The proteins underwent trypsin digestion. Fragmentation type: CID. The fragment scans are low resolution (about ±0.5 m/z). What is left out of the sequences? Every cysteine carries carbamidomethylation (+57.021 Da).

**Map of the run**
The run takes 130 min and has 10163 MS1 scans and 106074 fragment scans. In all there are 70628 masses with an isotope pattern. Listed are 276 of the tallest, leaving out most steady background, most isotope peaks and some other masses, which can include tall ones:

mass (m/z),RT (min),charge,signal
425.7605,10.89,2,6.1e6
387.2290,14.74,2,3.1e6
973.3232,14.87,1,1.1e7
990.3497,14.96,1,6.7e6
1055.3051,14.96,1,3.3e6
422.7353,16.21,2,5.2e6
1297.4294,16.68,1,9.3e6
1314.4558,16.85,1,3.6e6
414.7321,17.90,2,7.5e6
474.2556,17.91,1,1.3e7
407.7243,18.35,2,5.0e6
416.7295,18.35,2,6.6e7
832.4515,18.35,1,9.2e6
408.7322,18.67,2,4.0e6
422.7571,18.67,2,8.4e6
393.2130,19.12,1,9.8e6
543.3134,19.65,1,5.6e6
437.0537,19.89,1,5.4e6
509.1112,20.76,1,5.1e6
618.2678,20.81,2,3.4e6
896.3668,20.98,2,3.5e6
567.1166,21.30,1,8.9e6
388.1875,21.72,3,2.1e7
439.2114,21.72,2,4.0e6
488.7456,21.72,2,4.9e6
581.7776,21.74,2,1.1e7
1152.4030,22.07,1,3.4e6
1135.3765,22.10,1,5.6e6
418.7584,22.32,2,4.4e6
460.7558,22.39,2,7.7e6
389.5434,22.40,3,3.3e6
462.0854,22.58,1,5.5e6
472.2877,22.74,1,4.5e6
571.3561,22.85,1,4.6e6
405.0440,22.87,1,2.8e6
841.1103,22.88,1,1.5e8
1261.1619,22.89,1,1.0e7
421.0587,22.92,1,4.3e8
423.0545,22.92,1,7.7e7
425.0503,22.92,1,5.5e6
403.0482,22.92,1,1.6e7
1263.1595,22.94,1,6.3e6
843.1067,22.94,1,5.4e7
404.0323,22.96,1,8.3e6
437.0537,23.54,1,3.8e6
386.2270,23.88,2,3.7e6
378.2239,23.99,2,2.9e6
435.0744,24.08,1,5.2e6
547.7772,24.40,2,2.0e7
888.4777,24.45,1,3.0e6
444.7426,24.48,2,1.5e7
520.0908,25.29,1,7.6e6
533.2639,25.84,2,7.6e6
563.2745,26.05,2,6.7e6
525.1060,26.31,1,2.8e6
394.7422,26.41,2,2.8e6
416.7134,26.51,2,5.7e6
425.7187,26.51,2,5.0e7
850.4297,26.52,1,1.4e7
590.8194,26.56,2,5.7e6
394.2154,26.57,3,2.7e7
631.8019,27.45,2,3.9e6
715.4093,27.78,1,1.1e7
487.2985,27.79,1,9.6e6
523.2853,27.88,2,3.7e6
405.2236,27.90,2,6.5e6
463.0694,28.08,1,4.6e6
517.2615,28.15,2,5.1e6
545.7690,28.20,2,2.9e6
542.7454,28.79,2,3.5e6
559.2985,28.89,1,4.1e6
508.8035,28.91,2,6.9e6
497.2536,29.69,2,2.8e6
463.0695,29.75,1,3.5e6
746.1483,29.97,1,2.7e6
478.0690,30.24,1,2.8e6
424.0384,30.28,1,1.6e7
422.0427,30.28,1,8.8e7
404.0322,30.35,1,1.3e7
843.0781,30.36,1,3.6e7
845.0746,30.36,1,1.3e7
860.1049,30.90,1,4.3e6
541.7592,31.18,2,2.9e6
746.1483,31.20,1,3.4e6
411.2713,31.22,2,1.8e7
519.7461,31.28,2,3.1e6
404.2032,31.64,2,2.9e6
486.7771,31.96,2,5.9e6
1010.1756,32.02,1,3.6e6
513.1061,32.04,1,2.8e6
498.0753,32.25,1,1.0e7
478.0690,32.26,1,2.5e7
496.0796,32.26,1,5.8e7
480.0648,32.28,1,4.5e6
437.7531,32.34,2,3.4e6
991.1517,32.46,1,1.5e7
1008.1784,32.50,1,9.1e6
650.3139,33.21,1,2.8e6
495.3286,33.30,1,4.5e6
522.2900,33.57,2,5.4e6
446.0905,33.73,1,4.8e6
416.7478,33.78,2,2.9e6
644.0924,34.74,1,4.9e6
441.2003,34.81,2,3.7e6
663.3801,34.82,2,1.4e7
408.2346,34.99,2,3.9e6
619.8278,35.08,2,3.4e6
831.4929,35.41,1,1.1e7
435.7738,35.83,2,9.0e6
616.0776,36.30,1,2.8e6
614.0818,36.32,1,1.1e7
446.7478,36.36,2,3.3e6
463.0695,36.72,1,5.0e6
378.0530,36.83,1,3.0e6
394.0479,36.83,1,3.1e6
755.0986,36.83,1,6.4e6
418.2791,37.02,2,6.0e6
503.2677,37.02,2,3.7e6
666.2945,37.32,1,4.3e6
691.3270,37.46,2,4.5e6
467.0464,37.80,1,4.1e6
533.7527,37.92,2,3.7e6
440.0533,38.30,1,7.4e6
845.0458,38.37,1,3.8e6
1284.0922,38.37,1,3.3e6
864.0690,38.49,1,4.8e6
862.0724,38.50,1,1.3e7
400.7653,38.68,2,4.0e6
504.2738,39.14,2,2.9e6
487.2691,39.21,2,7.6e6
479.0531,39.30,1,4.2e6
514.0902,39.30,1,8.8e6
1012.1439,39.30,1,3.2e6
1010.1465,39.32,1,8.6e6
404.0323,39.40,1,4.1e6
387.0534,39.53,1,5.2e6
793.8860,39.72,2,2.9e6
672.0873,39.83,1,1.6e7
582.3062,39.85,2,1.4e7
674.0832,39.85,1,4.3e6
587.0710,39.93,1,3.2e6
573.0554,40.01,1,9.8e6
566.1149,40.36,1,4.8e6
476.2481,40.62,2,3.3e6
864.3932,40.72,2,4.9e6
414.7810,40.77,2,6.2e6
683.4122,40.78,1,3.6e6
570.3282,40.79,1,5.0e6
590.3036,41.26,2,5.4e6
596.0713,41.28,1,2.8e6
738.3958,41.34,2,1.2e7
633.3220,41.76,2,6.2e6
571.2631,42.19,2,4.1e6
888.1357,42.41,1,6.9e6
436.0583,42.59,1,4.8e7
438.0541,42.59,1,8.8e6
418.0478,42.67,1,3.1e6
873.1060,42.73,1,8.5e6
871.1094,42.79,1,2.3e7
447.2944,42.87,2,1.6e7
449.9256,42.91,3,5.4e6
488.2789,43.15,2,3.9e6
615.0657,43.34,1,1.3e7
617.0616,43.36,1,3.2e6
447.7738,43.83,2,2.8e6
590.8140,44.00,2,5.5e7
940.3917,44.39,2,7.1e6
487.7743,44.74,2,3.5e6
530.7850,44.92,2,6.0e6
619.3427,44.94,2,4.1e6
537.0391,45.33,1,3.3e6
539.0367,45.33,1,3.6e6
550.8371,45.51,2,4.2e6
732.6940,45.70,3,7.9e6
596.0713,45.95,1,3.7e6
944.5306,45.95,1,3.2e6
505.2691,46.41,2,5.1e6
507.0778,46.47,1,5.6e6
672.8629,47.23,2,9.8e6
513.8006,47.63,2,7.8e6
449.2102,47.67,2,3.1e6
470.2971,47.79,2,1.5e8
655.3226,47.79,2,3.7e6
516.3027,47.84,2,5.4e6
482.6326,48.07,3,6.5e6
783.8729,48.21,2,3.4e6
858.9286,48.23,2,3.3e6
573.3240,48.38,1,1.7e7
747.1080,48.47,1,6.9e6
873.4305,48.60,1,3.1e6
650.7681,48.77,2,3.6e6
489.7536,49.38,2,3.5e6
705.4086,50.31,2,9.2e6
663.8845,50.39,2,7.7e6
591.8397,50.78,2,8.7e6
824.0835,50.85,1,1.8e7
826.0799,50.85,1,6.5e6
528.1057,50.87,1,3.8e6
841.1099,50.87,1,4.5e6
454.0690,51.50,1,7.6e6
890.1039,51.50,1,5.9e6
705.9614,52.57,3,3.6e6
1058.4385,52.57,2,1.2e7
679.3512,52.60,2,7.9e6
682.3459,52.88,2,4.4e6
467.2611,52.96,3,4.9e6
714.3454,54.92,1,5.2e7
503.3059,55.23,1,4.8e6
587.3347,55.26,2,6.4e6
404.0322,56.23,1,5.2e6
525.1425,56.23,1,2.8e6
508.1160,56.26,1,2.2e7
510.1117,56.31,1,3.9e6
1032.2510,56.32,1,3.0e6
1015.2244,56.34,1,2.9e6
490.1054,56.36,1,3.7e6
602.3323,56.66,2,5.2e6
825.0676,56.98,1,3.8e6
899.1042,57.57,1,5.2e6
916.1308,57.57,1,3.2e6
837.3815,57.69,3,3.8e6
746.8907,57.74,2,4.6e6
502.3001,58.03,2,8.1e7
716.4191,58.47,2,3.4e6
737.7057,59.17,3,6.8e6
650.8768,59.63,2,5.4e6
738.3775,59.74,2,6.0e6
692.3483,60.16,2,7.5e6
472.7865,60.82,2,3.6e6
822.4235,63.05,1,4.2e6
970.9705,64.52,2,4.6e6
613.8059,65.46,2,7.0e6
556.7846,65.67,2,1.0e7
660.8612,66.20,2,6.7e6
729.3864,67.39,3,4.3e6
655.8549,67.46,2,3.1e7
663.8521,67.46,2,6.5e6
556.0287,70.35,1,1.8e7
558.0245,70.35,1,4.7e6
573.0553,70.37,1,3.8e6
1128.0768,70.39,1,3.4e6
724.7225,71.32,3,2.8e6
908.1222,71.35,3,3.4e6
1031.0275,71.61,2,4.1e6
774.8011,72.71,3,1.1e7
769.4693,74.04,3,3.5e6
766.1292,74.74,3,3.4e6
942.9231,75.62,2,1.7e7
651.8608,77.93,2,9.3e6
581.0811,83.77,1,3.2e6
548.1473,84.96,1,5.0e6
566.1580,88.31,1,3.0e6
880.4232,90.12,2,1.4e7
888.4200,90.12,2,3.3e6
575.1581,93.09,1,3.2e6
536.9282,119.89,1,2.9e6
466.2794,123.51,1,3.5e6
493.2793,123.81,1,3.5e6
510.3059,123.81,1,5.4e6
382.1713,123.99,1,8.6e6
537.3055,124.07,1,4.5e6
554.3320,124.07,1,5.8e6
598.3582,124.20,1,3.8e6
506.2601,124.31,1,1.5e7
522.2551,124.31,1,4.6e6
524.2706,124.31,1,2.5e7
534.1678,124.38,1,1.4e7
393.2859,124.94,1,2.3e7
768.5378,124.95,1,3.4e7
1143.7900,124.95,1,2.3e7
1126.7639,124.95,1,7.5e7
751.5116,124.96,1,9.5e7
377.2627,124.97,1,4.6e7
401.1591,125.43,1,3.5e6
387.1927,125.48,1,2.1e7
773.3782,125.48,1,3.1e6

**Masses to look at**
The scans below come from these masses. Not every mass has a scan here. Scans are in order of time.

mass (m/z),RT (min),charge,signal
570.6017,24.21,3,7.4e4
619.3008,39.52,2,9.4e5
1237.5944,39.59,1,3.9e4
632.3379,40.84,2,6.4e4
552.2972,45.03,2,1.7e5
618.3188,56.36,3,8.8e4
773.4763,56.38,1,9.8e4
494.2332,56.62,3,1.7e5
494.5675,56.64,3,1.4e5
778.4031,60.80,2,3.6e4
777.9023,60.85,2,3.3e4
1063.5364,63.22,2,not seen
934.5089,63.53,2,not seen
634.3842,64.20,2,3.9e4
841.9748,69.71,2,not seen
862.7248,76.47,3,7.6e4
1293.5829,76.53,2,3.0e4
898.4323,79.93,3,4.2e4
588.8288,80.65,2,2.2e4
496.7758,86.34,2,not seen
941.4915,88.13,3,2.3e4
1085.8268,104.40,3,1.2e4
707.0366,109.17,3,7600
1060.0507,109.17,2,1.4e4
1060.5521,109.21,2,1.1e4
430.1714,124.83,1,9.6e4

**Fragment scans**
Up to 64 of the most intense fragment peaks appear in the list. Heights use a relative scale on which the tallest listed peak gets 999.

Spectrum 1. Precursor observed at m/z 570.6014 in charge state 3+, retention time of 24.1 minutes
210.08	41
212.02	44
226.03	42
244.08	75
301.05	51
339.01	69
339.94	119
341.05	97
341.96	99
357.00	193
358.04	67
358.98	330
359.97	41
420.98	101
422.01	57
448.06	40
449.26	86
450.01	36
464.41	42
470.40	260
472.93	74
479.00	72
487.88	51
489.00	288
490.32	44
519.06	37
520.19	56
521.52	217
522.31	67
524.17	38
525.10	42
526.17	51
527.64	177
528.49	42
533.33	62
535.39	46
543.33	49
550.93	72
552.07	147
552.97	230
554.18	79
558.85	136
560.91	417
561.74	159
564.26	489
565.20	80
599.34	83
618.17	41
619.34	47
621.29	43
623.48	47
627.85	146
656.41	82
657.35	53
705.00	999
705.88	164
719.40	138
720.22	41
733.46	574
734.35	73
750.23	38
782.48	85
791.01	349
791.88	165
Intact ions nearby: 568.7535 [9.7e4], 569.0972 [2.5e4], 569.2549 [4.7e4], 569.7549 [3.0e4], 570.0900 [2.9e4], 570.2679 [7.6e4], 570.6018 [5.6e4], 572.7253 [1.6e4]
Annotated peaks: 449.26 y(8)++ | 535.39 y(10)++ | 599.34 y(12)++ | 627.85 y(13)++ | 656.41 y(14)++ | 705.00 y(15)++ | 470.40 y(15)+++ | 733.46 y(16)++ | 791.01 y(17)++ | 527.64 y(17)+++ | 244.08 b(3)+ | 301.05 b(4)+ | 226.03 b(3)-H2O+
Ranking: {"GADGPGGAGGDLATAHQEK as its M+1 isotope": 0.99}

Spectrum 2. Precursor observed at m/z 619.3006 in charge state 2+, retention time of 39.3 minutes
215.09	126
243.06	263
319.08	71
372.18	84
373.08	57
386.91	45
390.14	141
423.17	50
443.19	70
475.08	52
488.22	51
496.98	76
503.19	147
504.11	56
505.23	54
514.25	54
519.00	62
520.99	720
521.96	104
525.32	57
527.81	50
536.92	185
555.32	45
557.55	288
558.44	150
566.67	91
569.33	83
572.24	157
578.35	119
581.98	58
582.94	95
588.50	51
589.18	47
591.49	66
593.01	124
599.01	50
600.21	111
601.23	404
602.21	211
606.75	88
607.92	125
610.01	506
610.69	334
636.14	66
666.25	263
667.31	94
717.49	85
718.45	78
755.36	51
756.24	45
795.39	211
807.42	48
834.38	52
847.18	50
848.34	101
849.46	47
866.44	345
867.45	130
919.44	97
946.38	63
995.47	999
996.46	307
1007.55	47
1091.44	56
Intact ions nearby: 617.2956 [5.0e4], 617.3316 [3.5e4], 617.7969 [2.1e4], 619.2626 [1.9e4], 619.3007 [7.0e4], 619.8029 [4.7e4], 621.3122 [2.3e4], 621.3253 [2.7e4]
Annotated peaks: 319.08 y(3)+ | 390.14 y(4)+ | 503.19 y(5)+ | 666.25 y(6)+ | 795.39 y(7)+ | 866.44 y(8)+ | 995.47 y(9)+ | 243.06 b(2)+ | 443.19 b(4)+ | 572.24 b(5)+ | 848.34 b(7)+ | 919.44 b(8)+ | 1091.44 b(10)+ | 215.09 a(2)+ | 372.18 b(3)+ or y(4)-H2O+ | 610.01 precursor-H2O++ | 504.11 y(5)+ isotope | 667.31 y(6)+ isotope | 849.46 b(7)+ isotope | 867.45 y(8)+ isotope | 996.46 y(9)+ isotope
Ranking: {"LEEAEYLAGDK": 0.99}

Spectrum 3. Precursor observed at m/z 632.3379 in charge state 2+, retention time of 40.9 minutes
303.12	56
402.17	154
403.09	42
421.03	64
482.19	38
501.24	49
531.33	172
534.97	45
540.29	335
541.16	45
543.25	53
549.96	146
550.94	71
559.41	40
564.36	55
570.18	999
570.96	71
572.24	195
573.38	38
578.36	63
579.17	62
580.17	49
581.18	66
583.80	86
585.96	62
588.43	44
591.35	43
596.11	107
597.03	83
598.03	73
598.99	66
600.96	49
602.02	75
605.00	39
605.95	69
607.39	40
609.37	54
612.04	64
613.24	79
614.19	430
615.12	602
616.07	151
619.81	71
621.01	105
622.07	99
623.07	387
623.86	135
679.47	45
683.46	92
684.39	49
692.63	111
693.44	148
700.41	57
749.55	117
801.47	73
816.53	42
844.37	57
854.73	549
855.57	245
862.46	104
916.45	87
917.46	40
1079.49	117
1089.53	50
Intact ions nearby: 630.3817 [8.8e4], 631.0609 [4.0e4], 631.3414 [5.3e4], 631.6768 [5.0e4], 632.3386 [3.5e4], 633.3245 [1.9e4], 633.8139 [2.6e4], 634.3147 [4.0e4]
Annotated peaks: 303.12 y(2)+ | 402.17 y(3)+ | 572.24 y(5)+ | 700.41 y(6)+ | 801.47 y(7)+ | 916.45 y(8)+ | 1079.49 y(9)+ | 540.29 y(9)++ | 564.36 b(5)+ | 749.55 b(7)+ | 862.46 b(8)+ | 1089.53 b(10)+ | 683.46 y(6)-NH3+ | 531.33 y(9)-H2O++ | 844.37 b(8)-H2O+ | 623.07 precursor-H2O++ | 403.09 y(3)+ isotope | 573.38 y(5)+ isotope | 684.39 y(6)-NH3+ isotope | 917.46 y(8)+ isotope
Ranking: {"LAYDTQGIVQR": 0.99}

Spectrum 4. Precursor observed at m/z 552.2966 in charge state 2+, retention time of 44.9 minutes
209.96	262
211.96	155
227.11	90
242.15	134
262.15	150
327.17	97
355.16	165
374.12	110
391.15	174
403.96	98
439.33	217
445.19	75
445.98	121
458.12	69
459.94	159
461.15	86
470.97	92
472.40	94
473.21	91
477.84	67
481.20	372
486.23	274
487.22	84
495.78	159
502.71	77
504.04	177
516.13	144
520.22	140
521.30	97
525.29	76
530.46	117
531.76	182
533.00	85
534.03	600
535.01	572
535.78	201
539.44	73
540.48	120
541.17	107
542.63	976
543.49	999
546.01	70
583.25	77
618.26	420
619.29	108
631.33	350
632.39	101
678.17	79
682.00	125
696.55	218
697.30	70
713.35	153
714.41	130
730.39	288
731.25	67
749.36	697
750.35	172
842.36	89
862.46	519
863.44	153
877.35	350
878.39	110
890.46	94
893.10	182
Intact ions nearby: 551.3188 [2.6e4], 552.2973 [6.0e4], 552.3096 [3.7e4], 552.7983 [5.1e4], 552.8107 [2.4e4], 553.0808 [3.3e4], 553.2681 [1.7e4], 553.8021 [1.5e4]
Annotated peaks: 262.15 y(2)+ | 391.15 y(3)+ | 618.26 y(5)+ | 749.36 y(6)+ | 862.46 y(7)+ | 481.20 y(8)++ | 242.15 b(3)+ | 355.16 b(4)+ | 486.23 b(5)+ | 713.35 b(7)+ | 842.36 b(8)+ | 374.12 y(3)-NH3+ | 583.25 b(6)-NH3+ | 327.17 a(4)+ | 543.49 precursor-H2O++ | 619.29 y(5)+ isotope | 750.35 y(6)+ isotope | 863.44 y(7)+ isotope
Ranking: {"AAVLMNLESR": 0.99}

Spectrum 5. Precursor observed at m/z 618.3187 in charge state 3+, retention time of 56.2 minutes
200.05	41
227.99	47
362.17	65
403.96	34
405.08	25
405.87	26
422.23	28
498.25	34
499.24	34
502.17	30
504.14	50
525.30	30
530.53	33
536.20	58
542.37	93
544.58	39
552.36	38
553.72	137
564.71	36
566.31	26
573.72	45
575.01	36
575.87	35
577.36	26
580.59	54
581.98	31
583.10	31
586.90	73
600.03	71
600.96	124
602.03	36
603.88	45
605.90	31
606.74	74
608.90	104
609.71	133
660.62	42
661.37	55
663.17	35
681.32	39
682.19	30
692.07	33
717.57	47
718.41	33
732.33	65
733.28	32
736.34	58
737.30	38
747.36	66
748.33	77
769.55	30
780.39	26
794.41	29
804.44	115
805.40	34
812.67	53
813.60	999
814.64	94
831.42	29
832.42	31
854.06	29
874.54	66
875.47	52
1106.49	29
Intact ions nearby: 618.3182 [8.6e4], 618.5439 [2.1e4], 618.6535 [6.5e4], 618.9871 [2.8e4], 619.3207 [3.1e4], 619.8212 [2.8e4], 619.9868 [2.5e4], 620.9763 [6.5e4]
Annotated peaks: 552.36 y(4)+ | 681.32 y(5)+ | 794.41 y(6)+ | 1106.49 y(9)+ | 553.72 y(9)++ | 813.60 y(14)++ | 227.99 b(2)+ | 747.36 b(7)+ | 586.90 b(11)++ | 854.06 b(15)++ | 804.44 y(14)-H2O++
Ranking: {"NLPLHATPSQLEEEFK": 0.99}

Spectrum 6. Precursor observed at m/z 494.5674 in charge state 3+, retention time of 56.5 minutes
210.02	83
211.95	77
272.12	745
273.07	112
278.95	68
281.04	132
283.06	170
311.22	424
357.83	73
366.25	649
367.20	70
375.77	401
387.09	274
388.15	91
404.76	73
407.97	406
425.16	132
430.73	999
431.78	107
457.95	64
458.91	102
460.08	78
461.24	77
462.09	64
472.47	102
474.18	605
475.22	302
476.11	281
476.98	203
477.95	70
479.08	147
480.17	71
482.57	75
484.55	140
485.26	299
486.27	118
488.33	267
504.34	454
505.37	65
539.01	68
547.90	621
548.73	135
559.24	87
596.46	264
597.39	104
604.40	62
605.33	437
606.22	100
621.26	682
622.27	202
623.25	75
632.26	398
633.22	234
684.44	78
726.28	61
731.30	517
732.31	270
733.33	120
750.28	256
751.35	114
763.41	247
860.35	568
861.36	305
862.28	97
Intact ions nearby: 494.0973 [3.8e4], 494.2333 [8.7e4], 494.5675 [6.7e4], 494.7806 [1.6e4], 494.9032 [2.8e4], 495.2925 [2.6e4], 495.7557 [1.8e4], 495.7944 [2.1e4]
Annotated peaks: 272.12 y(2)+ | 387.09 y(3)+ | 474.18 y(4)+ | 621.26 y(5)+ | 311.22 y(5)++ | 750.28 y(6)+ | 375.77 y(6)++ | 425.16 y(7)++ | 485.26 b(4)+ | 632.26 b(5)+ | 731.30 b(6)+ | 366.25 b(6)++ | 860.35 b(7)+ | 430.73 b(7)++ | 504.34 b(8)++ | 547.90 b(9)++ | 605.33 b(10)++ | 596.46 b(10)-H2O++ | 488.33 precursor-H2O+++ | 388.15 y(3)+ isotope | 486.27 b(4)+ isotope | 622.27 y(5)+ isotope | 732.31 b(6)+ isotope | 751.35 y(6)+ isotope | 861.36 b(7)+ isotope
Ranking: {"HEFAFVEFSDPR as its M+1 isotope": 0.99}

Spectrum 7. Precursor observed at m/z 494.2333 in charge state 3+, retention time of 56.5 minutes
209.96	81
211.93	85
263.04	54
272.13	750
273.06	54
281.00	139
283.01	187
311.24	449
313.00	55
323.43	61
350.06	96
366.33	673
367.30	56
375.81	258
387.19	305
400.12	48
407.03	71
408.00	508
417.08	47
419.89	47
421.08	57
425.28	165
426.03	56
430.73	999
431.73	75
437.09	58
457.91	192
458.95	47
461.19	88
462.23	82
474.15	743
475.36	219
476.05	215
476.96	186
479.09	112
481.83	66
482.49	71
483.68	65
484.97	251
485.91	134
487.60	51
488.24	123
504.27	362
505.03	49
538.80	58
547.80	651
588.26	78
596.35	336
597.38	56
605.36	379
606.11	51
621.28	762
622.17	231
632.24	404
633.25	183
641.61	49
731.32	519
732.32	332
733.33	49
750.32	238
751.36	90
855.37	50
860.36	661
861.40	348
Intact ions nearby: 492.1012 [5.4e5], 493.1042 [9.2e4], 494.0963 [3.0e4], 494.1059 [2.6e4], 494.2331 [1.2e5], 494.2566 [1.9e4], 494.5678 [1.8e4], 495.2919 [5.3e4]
Annotated peaks: 272.13 y(2)+ | 387.19 y(3)+ | 474.15 y(4)+ | 621.28 y(5)+ | 311.24 y(5)++ | 750.32 y(6)+ | 375.81 y(6)++ | 425.28 y(7)++ | 632.24 b(5)+ | 731.32 b(6)+ | 366.33 b(6)++ | 860.36 b(7)+ | 430.73 b(7)++ | 504.27 b(8)++ | 547.80 b(9)++ | 605.36 b(10)++ | 596.35 b(10)-H2O++ | 488.24 precursor-H2O+++ | 622.17 y(5)+ isotope | 633.25 b(5)+ isotope | 751.36 y(6)+ isotope | 861.40 b(7)+ isotope
Ranking: {"HEFAFVEFSDPR": 0.99}

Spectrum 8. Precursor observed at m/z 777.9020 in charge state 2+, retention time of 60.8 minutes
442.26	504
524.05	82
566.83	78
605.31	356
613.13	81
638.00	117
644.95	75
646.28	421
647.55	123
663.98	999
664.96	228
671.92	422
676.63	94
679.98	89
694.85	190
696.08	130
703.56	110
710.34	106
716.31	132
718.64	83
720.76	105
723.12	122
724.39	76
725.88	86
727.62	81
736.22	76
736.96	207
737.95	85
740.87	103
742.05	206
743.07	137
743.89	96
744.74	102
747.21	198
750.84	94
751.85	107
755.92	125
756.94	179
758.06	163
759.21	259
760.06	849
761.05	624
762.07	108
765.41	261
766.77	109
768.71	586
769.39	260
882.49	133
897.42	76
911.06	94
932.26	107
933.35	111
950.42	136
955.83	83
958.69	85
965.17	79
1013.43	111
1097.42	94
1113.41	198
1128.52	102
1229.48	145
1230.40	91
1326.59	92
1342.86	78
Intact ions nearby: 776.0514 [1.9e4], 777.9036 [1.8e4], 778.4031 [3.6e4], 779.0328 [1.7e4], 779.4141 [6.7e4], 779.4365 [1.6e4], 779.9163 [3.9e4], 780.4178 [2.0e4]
Annotated peaks: 442.26 y(4)+ | 605.31 y(5)+ | 882.49 y(7)+ | 1013.43 y(8)+ | 1128.52 y(9)+ | 1229.48 y(10)+ | 1342.86 y(11)+ | 671.92 y(11)++ | 950.42 b(8)+ | 1113.41 b(9)+ | 933.35 b(8)-NH3+ | 768.71 precursor-H2O++ | 1230.40 y(10)+ isotope
Ranking: {"IVITDMNYYPVAR": 0.99}

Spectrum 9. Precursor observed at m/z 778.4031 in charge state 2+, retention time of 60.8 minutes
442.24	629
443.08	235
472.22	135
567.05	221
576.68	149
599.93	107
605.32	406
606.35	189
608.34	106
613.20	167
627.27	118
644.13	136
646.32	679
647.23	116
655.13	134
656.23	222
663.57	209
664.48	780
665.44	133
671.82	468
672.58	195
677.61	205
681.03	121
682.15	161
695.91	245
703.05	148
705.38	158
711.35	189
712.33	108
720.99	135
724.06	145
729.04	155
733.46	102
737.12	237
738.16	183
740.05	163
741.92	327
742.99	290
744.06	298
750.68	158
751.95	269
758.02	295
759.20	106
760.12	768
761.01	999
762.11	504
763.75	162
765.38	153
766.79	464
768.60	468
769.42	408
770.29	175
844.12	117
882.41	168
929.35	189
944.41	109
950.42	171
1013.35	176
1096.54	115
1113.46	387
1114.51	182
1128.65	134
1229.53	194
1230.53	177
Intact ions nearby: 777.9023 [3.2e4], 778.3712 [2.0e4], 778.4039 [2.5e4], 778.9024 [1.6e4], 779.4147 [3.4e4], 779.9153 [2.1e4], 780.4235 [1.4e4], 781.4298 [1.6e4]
Annotated peaks: 442.24 y(4)+ | 605.32 y(5)+ | 882.41 y(7)+ | 1013.35 y(8)+ | 1128.65 y(9)+ | 1229.53 y(10)+ | 671.82 y(11)++ | 950.42 b(8)+ | 1113.46 b(9)+ | 1096.54 b(9)-NH3+ | 443.08 y(4)+ isotope | 606.35 y(5)+ isotope | 1114.51 b(9)+ isotope | 1230.53 y(10)+ isotope
Ranking: {"IVITDMNYYPVAR as its M+1 isotope": 0.99}

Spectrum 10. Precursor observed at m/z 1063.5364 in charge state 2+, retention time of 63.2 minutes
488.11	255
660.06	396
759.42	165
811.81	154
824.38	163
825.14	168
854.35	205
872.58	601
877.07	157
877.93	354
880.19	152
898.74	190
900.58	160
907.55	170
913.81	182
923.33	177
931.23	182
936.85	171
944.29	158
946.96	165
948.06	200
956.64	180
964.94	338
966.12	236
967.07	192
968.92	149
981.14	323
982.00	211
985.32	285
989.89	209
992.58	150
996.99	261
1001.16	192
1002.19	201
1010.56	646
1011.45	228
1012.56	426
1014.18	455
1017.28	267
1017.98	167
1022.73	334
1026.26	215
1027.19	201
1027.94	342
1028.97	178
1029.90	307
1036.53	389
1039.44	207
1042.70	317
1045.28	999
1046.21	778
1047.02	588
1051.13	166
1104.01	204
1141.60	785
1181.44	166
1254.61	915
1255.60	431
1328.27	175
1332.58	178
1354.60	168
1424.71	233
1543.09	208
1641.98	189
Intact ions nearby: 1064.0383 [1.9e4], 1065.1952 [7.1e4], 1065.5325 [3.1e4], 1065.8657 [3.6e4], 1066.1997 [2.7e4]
Annotated peaks: 1010.56 y(10)+ | 1141.60 y(11)+ | 1254.61 y(12)+ | 1424.71 y(14)+ | 872.58 b(9)+ | 854.35 b(9)-H2O+ | 1011.45 y(10)+ isotope | 1255.60 y(12)+ isotope
Ranking: {"LPSSTDTAVIMYTSGSTGLPK": 0.60}

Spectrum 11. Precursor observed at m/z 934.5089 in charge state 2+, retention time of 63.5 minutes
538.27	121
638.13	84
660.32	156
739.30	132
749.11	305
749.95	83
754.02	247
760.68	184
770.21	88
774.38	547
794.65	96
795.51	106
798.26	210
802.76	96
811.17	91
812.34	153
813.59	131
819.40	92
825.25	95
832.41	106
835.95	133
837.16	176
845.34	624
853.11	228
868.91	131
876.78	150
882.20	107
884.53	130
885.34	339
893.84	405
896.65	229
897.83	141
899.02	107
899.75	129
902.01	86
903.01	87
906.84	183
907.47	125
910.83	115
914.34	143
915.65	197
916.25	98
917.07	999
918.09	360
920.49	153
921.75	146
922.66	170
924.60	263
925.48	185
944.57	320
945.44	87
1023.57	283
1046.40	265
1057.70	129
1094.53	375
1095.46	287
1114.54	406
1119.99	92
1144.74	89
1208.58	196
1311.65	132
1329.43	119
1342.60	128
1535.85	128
Annotated peaks: 660.32 y(6)+ | 774.38 y(7)+ | 845.34 y(8)+ | 944.57 y(9)+ | 1114.54 y(11)+ | 1342.60 y(13)+ | 1023.57 b(11)+ | 1094.53 b(12)+ | 1208.58 b(13)+ | 1535.85 b(16)+ | 907.47 b(10)-NH3+ | 945.44 y(9)+ isotope | 1095.46 b(12)+ isotope
Ranking: {"AQAAALDLGLVANPTESVK": 0.99}

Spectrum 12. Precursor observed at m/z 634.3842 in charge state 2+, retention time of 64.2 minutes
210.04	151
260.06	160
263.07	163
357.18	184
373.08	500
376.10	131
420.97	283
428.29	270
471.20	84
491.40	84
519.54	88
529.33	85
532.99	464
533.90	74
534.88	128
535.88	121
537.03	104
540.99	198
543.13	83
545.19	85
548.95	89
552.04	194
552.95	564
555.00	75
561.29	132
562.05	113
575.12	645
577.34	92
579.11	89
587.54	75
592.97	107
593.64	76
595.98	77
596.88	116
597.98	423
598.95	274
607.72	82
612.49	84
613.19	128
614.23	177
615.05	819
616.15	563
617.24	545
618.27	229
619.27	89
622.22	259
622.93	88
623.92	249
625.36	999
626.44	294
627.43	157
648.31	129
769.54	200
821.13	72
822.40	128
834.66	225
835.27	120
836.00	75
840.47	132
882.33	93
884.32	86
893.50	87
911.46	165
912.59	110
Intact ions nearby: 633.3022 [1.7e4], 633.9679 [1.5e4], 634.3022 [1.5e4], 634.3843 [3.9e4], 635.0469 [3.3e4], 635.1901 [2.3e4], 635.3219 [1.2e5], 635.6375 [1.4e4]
Annotated peaks: 260.06 y(2)+ | 357.18 y(3)+ | 428.29 y(4)+ | 769.54 y(7)+ | 882.33 y(8)+ | 614.23 b(6)+ | 840.47 b(8)+ | 911.46 b(9)+ | 822.40 b(8)-H2O+ | 893.50 b(9)-H2O+ | 471.20 a(5)+ | 625.36 precursor-H2O++ | 912.59 b(9)+ isotope
Ranking: {"LGSQLDILAPIK": 0.99}

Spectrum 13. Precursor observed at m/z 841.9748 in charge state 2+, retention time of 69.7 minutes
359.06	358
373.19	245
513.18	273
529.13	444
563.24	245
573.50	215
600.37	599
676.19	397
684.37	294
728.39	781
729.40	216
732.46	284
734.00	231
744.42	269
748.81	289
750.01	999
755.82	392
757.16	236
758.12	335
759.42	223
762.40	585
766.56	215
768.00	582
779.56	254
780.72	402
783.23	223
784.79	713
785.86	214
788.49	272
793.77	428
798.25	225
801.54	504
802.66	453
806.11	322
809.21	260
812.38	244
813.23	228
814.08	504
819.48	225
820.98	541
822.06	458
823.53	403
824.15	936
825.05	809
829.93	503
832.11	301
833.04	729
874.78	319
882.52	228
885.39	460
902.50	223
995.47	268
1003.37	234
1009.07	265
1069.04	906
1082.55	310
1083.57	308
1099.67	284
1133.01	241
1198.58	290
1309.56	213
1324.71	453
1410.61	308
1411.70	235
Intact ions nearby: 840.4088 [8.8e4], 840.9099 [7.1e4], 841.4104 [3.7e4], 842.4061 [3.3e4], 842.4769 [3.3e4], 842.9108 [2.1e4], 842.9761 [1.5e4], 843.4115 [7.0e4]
Annotated peaks: 359.06 y(3)+ | 529.13 y(5)+ | 885.39 y(8)+ | 1099.67 y(10)+ | 1198.58 y(11)+ | 728.39 y(14)++ | 798.25 b(9)+ | 1324.71 b(14)+ | 757.16 y(7)+ or y(15)++ | 833.04 precursor-H2O++
Ranking: {"GLGSAVVTIQDIGLSPR": 0.99}

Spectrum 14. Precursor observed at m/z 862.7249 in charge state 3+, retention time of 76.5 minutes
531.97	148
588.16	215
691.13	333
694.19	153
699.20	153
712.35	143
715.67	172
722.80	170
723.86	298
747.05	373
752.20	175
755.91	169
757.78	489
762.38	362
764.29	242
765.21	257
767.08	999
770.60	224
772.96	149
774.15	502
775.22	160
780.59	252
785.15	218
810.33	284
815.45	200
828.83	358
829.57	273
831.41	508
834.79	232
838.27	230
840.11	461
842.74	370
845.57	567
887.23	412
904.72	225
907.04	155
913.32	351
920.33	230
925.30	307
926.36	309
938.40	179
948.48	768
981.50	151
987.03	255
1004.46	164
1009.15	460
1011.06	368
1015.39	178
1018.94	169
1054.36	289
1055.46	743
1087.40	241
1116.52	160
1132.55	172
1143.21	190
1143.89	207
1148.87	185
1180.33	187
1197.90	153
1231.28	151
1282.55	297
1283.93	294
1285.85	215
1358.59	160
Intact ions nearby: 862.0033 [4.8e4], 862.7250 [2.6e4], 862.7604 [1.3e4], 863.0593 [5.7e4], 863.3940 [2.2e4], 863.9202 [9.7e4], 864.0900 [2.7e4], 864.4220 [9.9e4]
Annotated peaks: 774.15 y(6)+ | 887.23 y(7)+ | 1116.52 y(9)+ | 767.08 y(13)++ | 831.41 y(14)++ | 913.32 y(15)++ | 948.48 y(16)++ | 1143.89 y(19)++ | 691.13 b(6)+ | 762.38 b(7)+ | 925.30 b(8)+ | 1054.36 b(9)+ | 907.04 b(16)++ | 775.22 y(6)+ isotope
Ranking: {"LGEDYIAYEGPDFNDLDENLQR": 0.90}

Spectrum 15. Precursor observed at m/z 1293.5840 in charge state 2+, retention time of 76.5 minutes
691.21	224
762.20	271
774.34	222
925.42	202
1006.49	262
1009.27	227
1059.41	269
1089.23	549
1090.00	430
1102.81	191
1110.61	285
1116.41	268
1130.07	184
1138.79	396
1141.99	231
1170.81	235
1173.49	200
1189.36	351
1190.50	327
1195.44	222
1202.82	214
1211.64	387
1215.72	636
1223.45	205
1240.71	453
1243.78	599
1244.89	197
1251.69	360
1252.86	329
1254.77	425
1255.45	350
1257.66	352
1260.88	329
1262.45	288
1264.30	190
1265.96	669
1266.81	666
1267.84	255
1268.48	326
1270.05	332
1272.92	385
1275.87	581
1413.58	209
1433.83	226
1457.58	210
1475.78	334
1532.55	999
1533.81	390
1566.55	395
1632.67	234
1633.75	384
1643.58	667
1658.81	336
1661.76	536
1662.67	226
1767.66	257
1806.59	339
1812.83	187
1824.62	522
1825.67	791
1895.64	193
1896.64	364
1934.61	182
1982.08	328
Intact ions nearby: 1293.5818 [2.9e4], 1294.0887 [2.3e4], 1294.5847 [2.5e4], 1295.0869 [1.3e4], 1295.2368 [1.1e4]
Same neutral mass as scan 14, at another charge and at about the same time. Shared peaks include that scan's b(6)+, b(7)+, b(8)+, y(6)+ and y(9)+.
Annotated peaks: 774.34 y(6)+ | 1116.41 y(9)+ | 1475.78 y(12)+ | 1532.55 y(13)+ | 1661.76 y(14)+ | 1824.62 y(15)+ | 1895.64 y(16)+ | 691.21 b(6)+ | 762.20 b(7)+ | 925.42 b(8)+ | 1812.83 b(16)+ | 1457.58 y(12)-H2O+ | 1566.55 b(14)-H2O+ | 1662.67 y(14)+ isotope
Ranking: {"LGEDYIAYEGPDFNDLDENLQR": 0.90}

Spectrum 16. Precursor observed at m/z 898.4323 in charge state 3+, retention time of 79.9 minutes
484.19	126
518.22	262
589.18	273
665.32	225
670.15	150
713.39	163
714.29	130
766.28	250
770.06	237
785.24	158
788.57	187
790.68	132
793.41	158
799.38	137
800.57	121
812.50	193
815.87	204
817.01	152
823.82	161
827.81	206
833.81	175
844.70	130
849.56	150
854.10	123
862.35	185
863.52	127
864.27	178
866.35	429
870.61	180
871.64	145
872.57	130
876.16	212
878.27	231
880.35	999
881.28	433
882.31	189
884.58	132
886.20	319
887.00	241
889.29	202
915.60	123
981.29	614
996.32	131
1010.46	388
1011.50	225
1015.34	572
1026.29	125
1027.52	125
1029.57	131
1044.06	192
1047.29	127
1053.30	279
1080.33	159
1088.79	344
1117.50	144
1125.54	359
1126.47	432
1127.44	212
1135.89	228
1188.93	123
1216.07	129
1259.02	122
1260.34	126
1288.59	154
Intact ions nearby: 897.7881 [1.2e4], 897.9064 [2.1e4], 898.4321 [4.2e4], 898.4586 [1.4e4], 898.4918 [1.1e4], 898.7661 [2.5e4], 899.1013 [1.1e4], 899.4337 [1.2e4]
Annotated peaks: 518.22 y(6)+ | 589.18 y(7)+ | 876.16 y(10)+ | 766.28 y(16)++ | 823.82 y(17)++ | 1015.34 y(21)++ | 665.32 b(6)+ | 1088.79 b(21)++ | 1188.93 b(24)++ | 1260.34 b(26)++
Ranking: {"FLYPGSPGLDDPLSNPFSEAAGGSAAR": 0.90}

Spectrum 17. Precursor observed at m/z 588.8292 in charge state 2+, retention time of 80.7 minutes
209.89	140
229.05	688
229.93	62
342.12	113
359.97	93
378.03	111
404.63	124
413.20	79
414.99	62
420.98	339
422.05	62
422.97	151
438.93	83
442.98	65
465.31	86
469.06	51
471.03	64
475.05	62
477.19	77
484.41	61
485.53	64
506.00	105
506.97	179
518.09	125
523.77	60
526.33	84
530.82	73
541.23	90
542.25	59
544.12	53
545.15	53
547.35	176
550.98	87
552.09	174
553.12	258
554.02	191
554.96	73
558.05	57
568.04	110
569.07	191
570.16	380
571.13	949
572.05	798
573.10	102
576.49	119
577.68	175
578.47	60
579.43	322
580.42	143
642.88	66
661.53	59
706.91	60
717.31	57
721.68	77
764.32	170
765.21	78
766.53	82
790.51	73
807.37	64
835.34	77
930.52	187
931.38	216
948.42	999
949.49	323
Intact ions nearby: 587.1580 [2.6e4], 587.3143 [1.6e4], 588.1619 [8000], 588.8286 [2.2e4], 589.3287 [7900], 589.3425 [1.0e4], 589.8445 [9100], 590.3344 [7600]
Annotated peaks: 229.05 y(2)+ | 342.12 y(3)+ | 413.20 y(4)+ | 378.03 b(3)+ | 477.19 b(4)+ | 764.32 b(7)+ | 835.34 b(8)+ | 948.42 b(9)+ | 359.97 b(3)-H2O+ | 930.52 b(9)-H2O+ | 807.37 a(8)+ | 579.43 precursor-H2O++ | 765.21 b(7)+ isotope | 949.49 b(9)+ isotope
Ranking: {"YDVVTSVAIPL": 0.99}

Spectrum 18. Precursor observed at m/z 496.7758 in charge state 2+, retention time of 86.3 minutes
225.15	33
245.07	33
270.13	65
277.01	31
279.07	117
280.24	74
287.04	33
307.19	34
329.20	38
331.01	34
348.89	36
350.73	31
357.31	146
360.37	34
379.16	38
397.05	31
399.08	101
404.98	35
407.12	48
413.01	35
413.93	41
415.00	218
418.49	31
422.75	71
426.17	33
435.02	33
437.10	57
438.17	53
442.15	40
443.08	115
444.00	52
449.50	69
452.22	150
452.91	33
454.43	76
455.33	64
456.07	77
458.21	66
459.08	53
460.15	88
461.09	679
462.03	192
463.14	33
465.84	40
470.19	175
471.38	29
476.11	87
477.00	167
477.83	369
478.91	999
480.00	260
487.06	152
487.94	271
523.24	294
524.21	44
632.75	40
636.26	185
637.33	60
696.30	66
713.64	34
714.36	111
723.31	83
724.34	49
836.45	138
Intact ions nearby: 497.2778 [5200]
Annotated peaks: 279.07 y(2)+ | 426.17 y(3)+ | 523.24 y(4)+ | 636.26 y(5)+ | 723.31 y(6)+ | 836.45 y(7)+ | 270.13 b(3)+ | 470.19 b(5)+ | 714.36 b(7)+ | 452.22 b(5)-H2O+ | 696.30 b(7)-H2O+ | 329.20 a(4)+ | 487.94 precursor-H2O++ | 471.38 b(5)+ isotope | 524.21 y(4)+ isotope | 637.33 y(5)+ isotope | 724.34 y(6)+ isotope
Ranking: {"GVLSLPFPY": 0.99}

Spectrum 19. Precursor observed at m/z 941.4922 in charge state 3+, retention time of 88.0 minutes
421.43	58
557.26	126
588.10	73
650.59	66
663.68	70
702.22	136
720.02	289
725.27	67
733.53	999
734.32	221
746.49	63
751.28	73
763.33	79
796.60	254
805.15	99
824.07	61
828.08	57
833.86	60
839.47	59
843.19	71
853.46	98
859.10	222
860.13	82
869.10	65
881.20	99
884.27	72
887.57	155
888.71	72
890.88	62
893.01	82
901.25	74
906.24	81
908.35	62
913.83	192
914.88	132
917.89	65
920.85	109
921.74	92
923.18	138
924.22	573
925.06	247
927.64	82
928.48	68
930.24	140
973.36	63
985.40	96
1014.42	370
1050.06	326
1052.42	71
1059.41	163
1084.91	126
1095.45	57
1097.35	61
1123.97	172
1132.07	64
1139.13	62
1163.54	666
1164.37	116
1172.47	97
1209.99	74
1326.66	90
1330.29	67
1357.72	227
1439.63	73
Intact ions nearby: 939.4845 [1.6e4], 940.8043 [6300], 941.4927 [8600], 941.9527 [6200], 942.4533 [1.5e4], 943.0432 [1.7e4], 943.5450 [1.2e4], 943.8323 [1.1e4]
Annotated peaks: 733.53 y(15)++ | 920.85 y(18)++ | 985.40 y(19)++ | 1014.42 y(20)++ | 1084.91 y(22)++ | 796.60 b(9)+ | 853.46 b(10)+ | 1357.72 b(14)+ | 1059.41 y(11)-H2O+
Ranking: {"DLVAAALAAGEFDLPPPPPAPAAEEPAPK": 0.90}

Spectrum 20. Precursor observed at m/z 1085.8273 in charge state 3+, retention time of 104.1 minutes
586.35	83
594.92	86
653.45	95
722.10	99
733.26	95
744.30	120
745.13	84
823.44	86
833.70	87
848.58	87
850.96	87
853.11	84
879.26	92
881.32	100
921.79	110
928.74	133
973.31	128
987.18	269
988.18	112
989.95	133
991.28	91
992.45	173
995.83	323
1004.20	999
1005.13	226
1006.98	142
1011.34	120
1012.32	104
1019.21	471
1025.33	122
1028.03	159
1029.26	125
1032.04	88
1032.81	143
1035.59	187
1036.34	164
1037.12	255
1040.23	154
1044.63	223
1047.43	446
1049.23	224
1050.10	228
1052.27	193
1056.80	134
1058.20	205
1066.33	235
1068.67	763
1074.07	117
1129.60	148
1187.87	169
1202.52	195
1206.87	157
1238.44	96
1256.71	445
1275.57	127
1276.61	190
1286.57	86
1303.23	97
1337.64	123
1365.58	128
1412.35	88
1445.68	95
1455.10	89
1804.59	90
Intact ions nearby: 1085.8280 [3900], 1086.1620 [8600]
Annotated peaks: 744.30 y(5)+ | 1276.61 y(10)+ | 1275.57 b(12)+ | 881.32 b(16)++ | 989.95 b(18)++ | 1068.67 b(20)++ | 1206.87 b(22)++ | 1337.64 b(24)++ | 973.31 y(7)-NH3+
Ranking: {"SAGLDIDDIDLFELNEAFASQFVYCCNK as its M+1 isotope": 0.60}

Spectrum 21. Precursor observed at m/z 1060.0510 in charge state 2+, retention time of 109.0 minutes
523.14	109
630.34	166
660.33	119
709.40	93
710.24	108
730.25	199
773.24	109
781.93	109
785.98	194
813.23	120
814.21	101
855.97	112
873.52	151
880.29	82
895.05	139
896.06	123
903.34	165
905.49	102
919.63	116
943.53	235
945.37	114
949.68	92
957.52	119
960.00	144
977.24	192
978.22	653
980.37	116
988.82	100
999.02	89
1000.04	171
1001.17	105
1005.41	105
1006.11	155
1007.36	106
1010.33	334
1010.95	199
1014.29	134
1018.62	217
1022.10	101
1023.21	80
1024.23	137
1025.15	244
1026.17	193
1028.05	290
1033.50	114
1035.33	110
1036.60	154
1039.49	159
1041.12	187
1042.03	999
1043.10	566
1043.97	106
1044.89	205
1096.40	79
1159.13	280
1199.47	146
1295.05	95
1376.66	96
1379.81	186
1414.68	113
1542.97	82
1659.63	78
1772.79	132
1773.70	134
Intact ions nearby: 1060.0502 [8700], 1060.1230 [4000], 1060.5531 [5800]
Annotated peaks: 630.34 y(6)+ | 873.52 y(9)+ | 1036.60 y(10)+ | 1199.47 y(11)+ | 895.05 y(16)++ | 773.24 b(7)+ | 1659.63 b(15)+ | 1772.79 b(16)+ | 1018.62 y(10)-H2O+ | 903.34 b(8)-NH3+ | 1414.68 b(12)-H2O+ | 1773.70 b(16)+ isotope
Ranking: {"DTNSLLEFYYSVGGLLSLK": 0.90}

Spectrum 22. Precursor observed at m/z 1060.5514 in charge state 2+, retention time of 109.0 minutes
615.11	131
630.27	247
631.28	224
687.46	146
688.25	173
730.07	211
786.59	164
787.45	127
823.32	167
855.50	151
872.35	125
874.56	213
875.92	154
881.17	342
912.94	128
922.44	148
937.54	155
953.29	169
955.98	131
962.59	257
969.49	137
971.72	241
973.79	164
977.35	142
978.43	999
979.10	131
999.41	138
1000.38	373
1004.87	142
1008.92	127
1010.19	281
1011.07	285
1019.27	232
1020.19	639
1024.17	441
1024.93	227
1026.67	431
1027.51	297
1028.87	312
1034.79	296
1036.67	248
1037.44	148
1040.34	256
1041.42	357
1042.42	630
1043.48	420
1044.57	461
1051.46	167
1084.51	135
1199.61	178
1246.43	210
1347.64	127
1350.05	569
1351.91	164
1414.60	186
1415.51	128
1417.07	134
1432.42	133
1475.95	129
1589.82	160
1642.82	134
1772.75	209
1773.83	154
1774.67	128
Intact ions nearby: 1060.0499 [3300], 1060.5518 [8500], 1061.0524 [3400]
Annotated peaks: 630.27 y(6)+ | 687.46 y(7)+ | 786.59 y(8)+ | 1036.67 y(10)+ | 1199.61 y(11)+ | 1475.95 y(13)+ | 1246.43 b(10)+ | 1772.75 b(16)+ | 855.50 y(9)-H2O+ | 1414.60 b(12)-H2O+ | 1642.82 b(15)-NH3+ | 1415.51 b(12)-H2O+ isotope | 1773.83 b(16)+ isotope
Ranking: {"DTNSLLEFYYSVGGLLSLK as its M+1 isotope": 0.75}

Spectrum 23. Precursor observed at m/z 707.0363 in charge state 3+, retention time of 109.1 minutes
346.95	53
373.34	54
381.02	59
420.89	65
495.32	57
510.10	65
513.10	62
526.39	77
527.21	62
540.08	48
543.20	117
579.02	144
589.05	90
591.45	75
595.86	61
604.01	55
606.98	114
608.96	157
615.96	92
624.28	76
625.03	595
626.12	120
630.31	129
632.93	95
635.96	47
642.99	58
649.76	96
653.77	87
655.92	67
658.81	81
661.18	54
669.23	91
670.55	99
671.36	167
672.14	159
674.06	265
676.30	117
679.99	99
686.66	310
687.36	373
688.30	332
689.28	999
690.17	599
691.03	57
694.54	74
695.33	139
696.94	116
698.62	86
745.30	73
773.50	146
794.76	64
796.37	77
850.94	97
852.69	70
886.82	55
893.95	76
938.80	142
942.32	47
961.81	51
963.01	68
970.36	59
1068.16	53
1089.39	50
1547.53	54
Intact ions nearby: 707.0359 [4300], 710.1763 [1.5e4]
Annotated peaks: 630.31 y(6)+ | 687.36 y(7)+ | 674.06 y(12)++ | 794.76 y(14)++ | 669.23 y(7)-H2O+ | 591.45 y(11)-H2O++ | 513.10 b(5)-H2O+ | 773.50 b(7)+ or b(14)++
Ranking: {"DTNSLLEFYYSVGGLLSLK": 0.90}

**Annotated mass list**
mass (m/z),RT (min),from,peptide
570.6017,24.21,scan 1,GADGPGGAGGDLATAHQEK as its M+1 isotope
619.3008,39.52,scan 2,LEEAEYLAGDK
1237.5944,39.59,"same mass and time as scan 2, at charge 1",LEEAEYLAGDK
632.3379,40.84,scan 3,LAYDTQGIVQR
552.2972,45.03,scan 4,AAVLMNLESR
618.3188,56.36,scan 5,NLPLHATPSQLEEEFK
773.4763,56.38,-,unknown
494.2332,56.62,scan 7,HEFAFVEFSDPR
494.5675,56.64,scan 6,HEFAFVEFSDPR as its M+1 isotope
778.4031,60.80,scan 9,IVITDMNYYPVAR as its M+1 isotope
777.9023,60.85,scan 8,IVITDMNYYPVAR
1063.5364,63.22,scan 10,LPSSTDTAVIMYTSGSTGLPK (uncertain)
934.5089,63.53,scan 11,AQAAALDLGLVANPTESVK
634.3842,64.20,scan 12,LGSQLDILAPIK
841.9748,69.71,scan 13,GLGSAVVTIQDIGLSPR
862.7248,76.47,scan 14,LGEDYIAYEGPDFNDLDENLQR
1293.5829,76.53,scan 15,LGEDYIAYEGPDFNDLDENLQR
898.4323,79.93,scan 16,FLYPGSPGLDDPLSNPFSEAAGGSAAR
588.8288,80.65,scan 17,YDVVTSVAIPL
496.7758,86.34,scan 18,GVLSLPFPY
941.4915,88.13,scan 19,DLVAAALAAGEFDLPPPPPAPAAEEPAPK
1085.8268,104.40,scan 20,SAGLDIDDIDLFELNEAFASQFVYCCNK as its M+1 isotope (uncertain)
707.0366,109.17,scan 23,DTNSLLEFYYSVGGLLSLK
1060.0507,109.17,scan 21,DTNSLLEFYYSVGGLLSLK
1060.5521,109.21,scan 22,DTNSLLEFYYSVGGLLSLK as its M+1 isotope (uncertain)
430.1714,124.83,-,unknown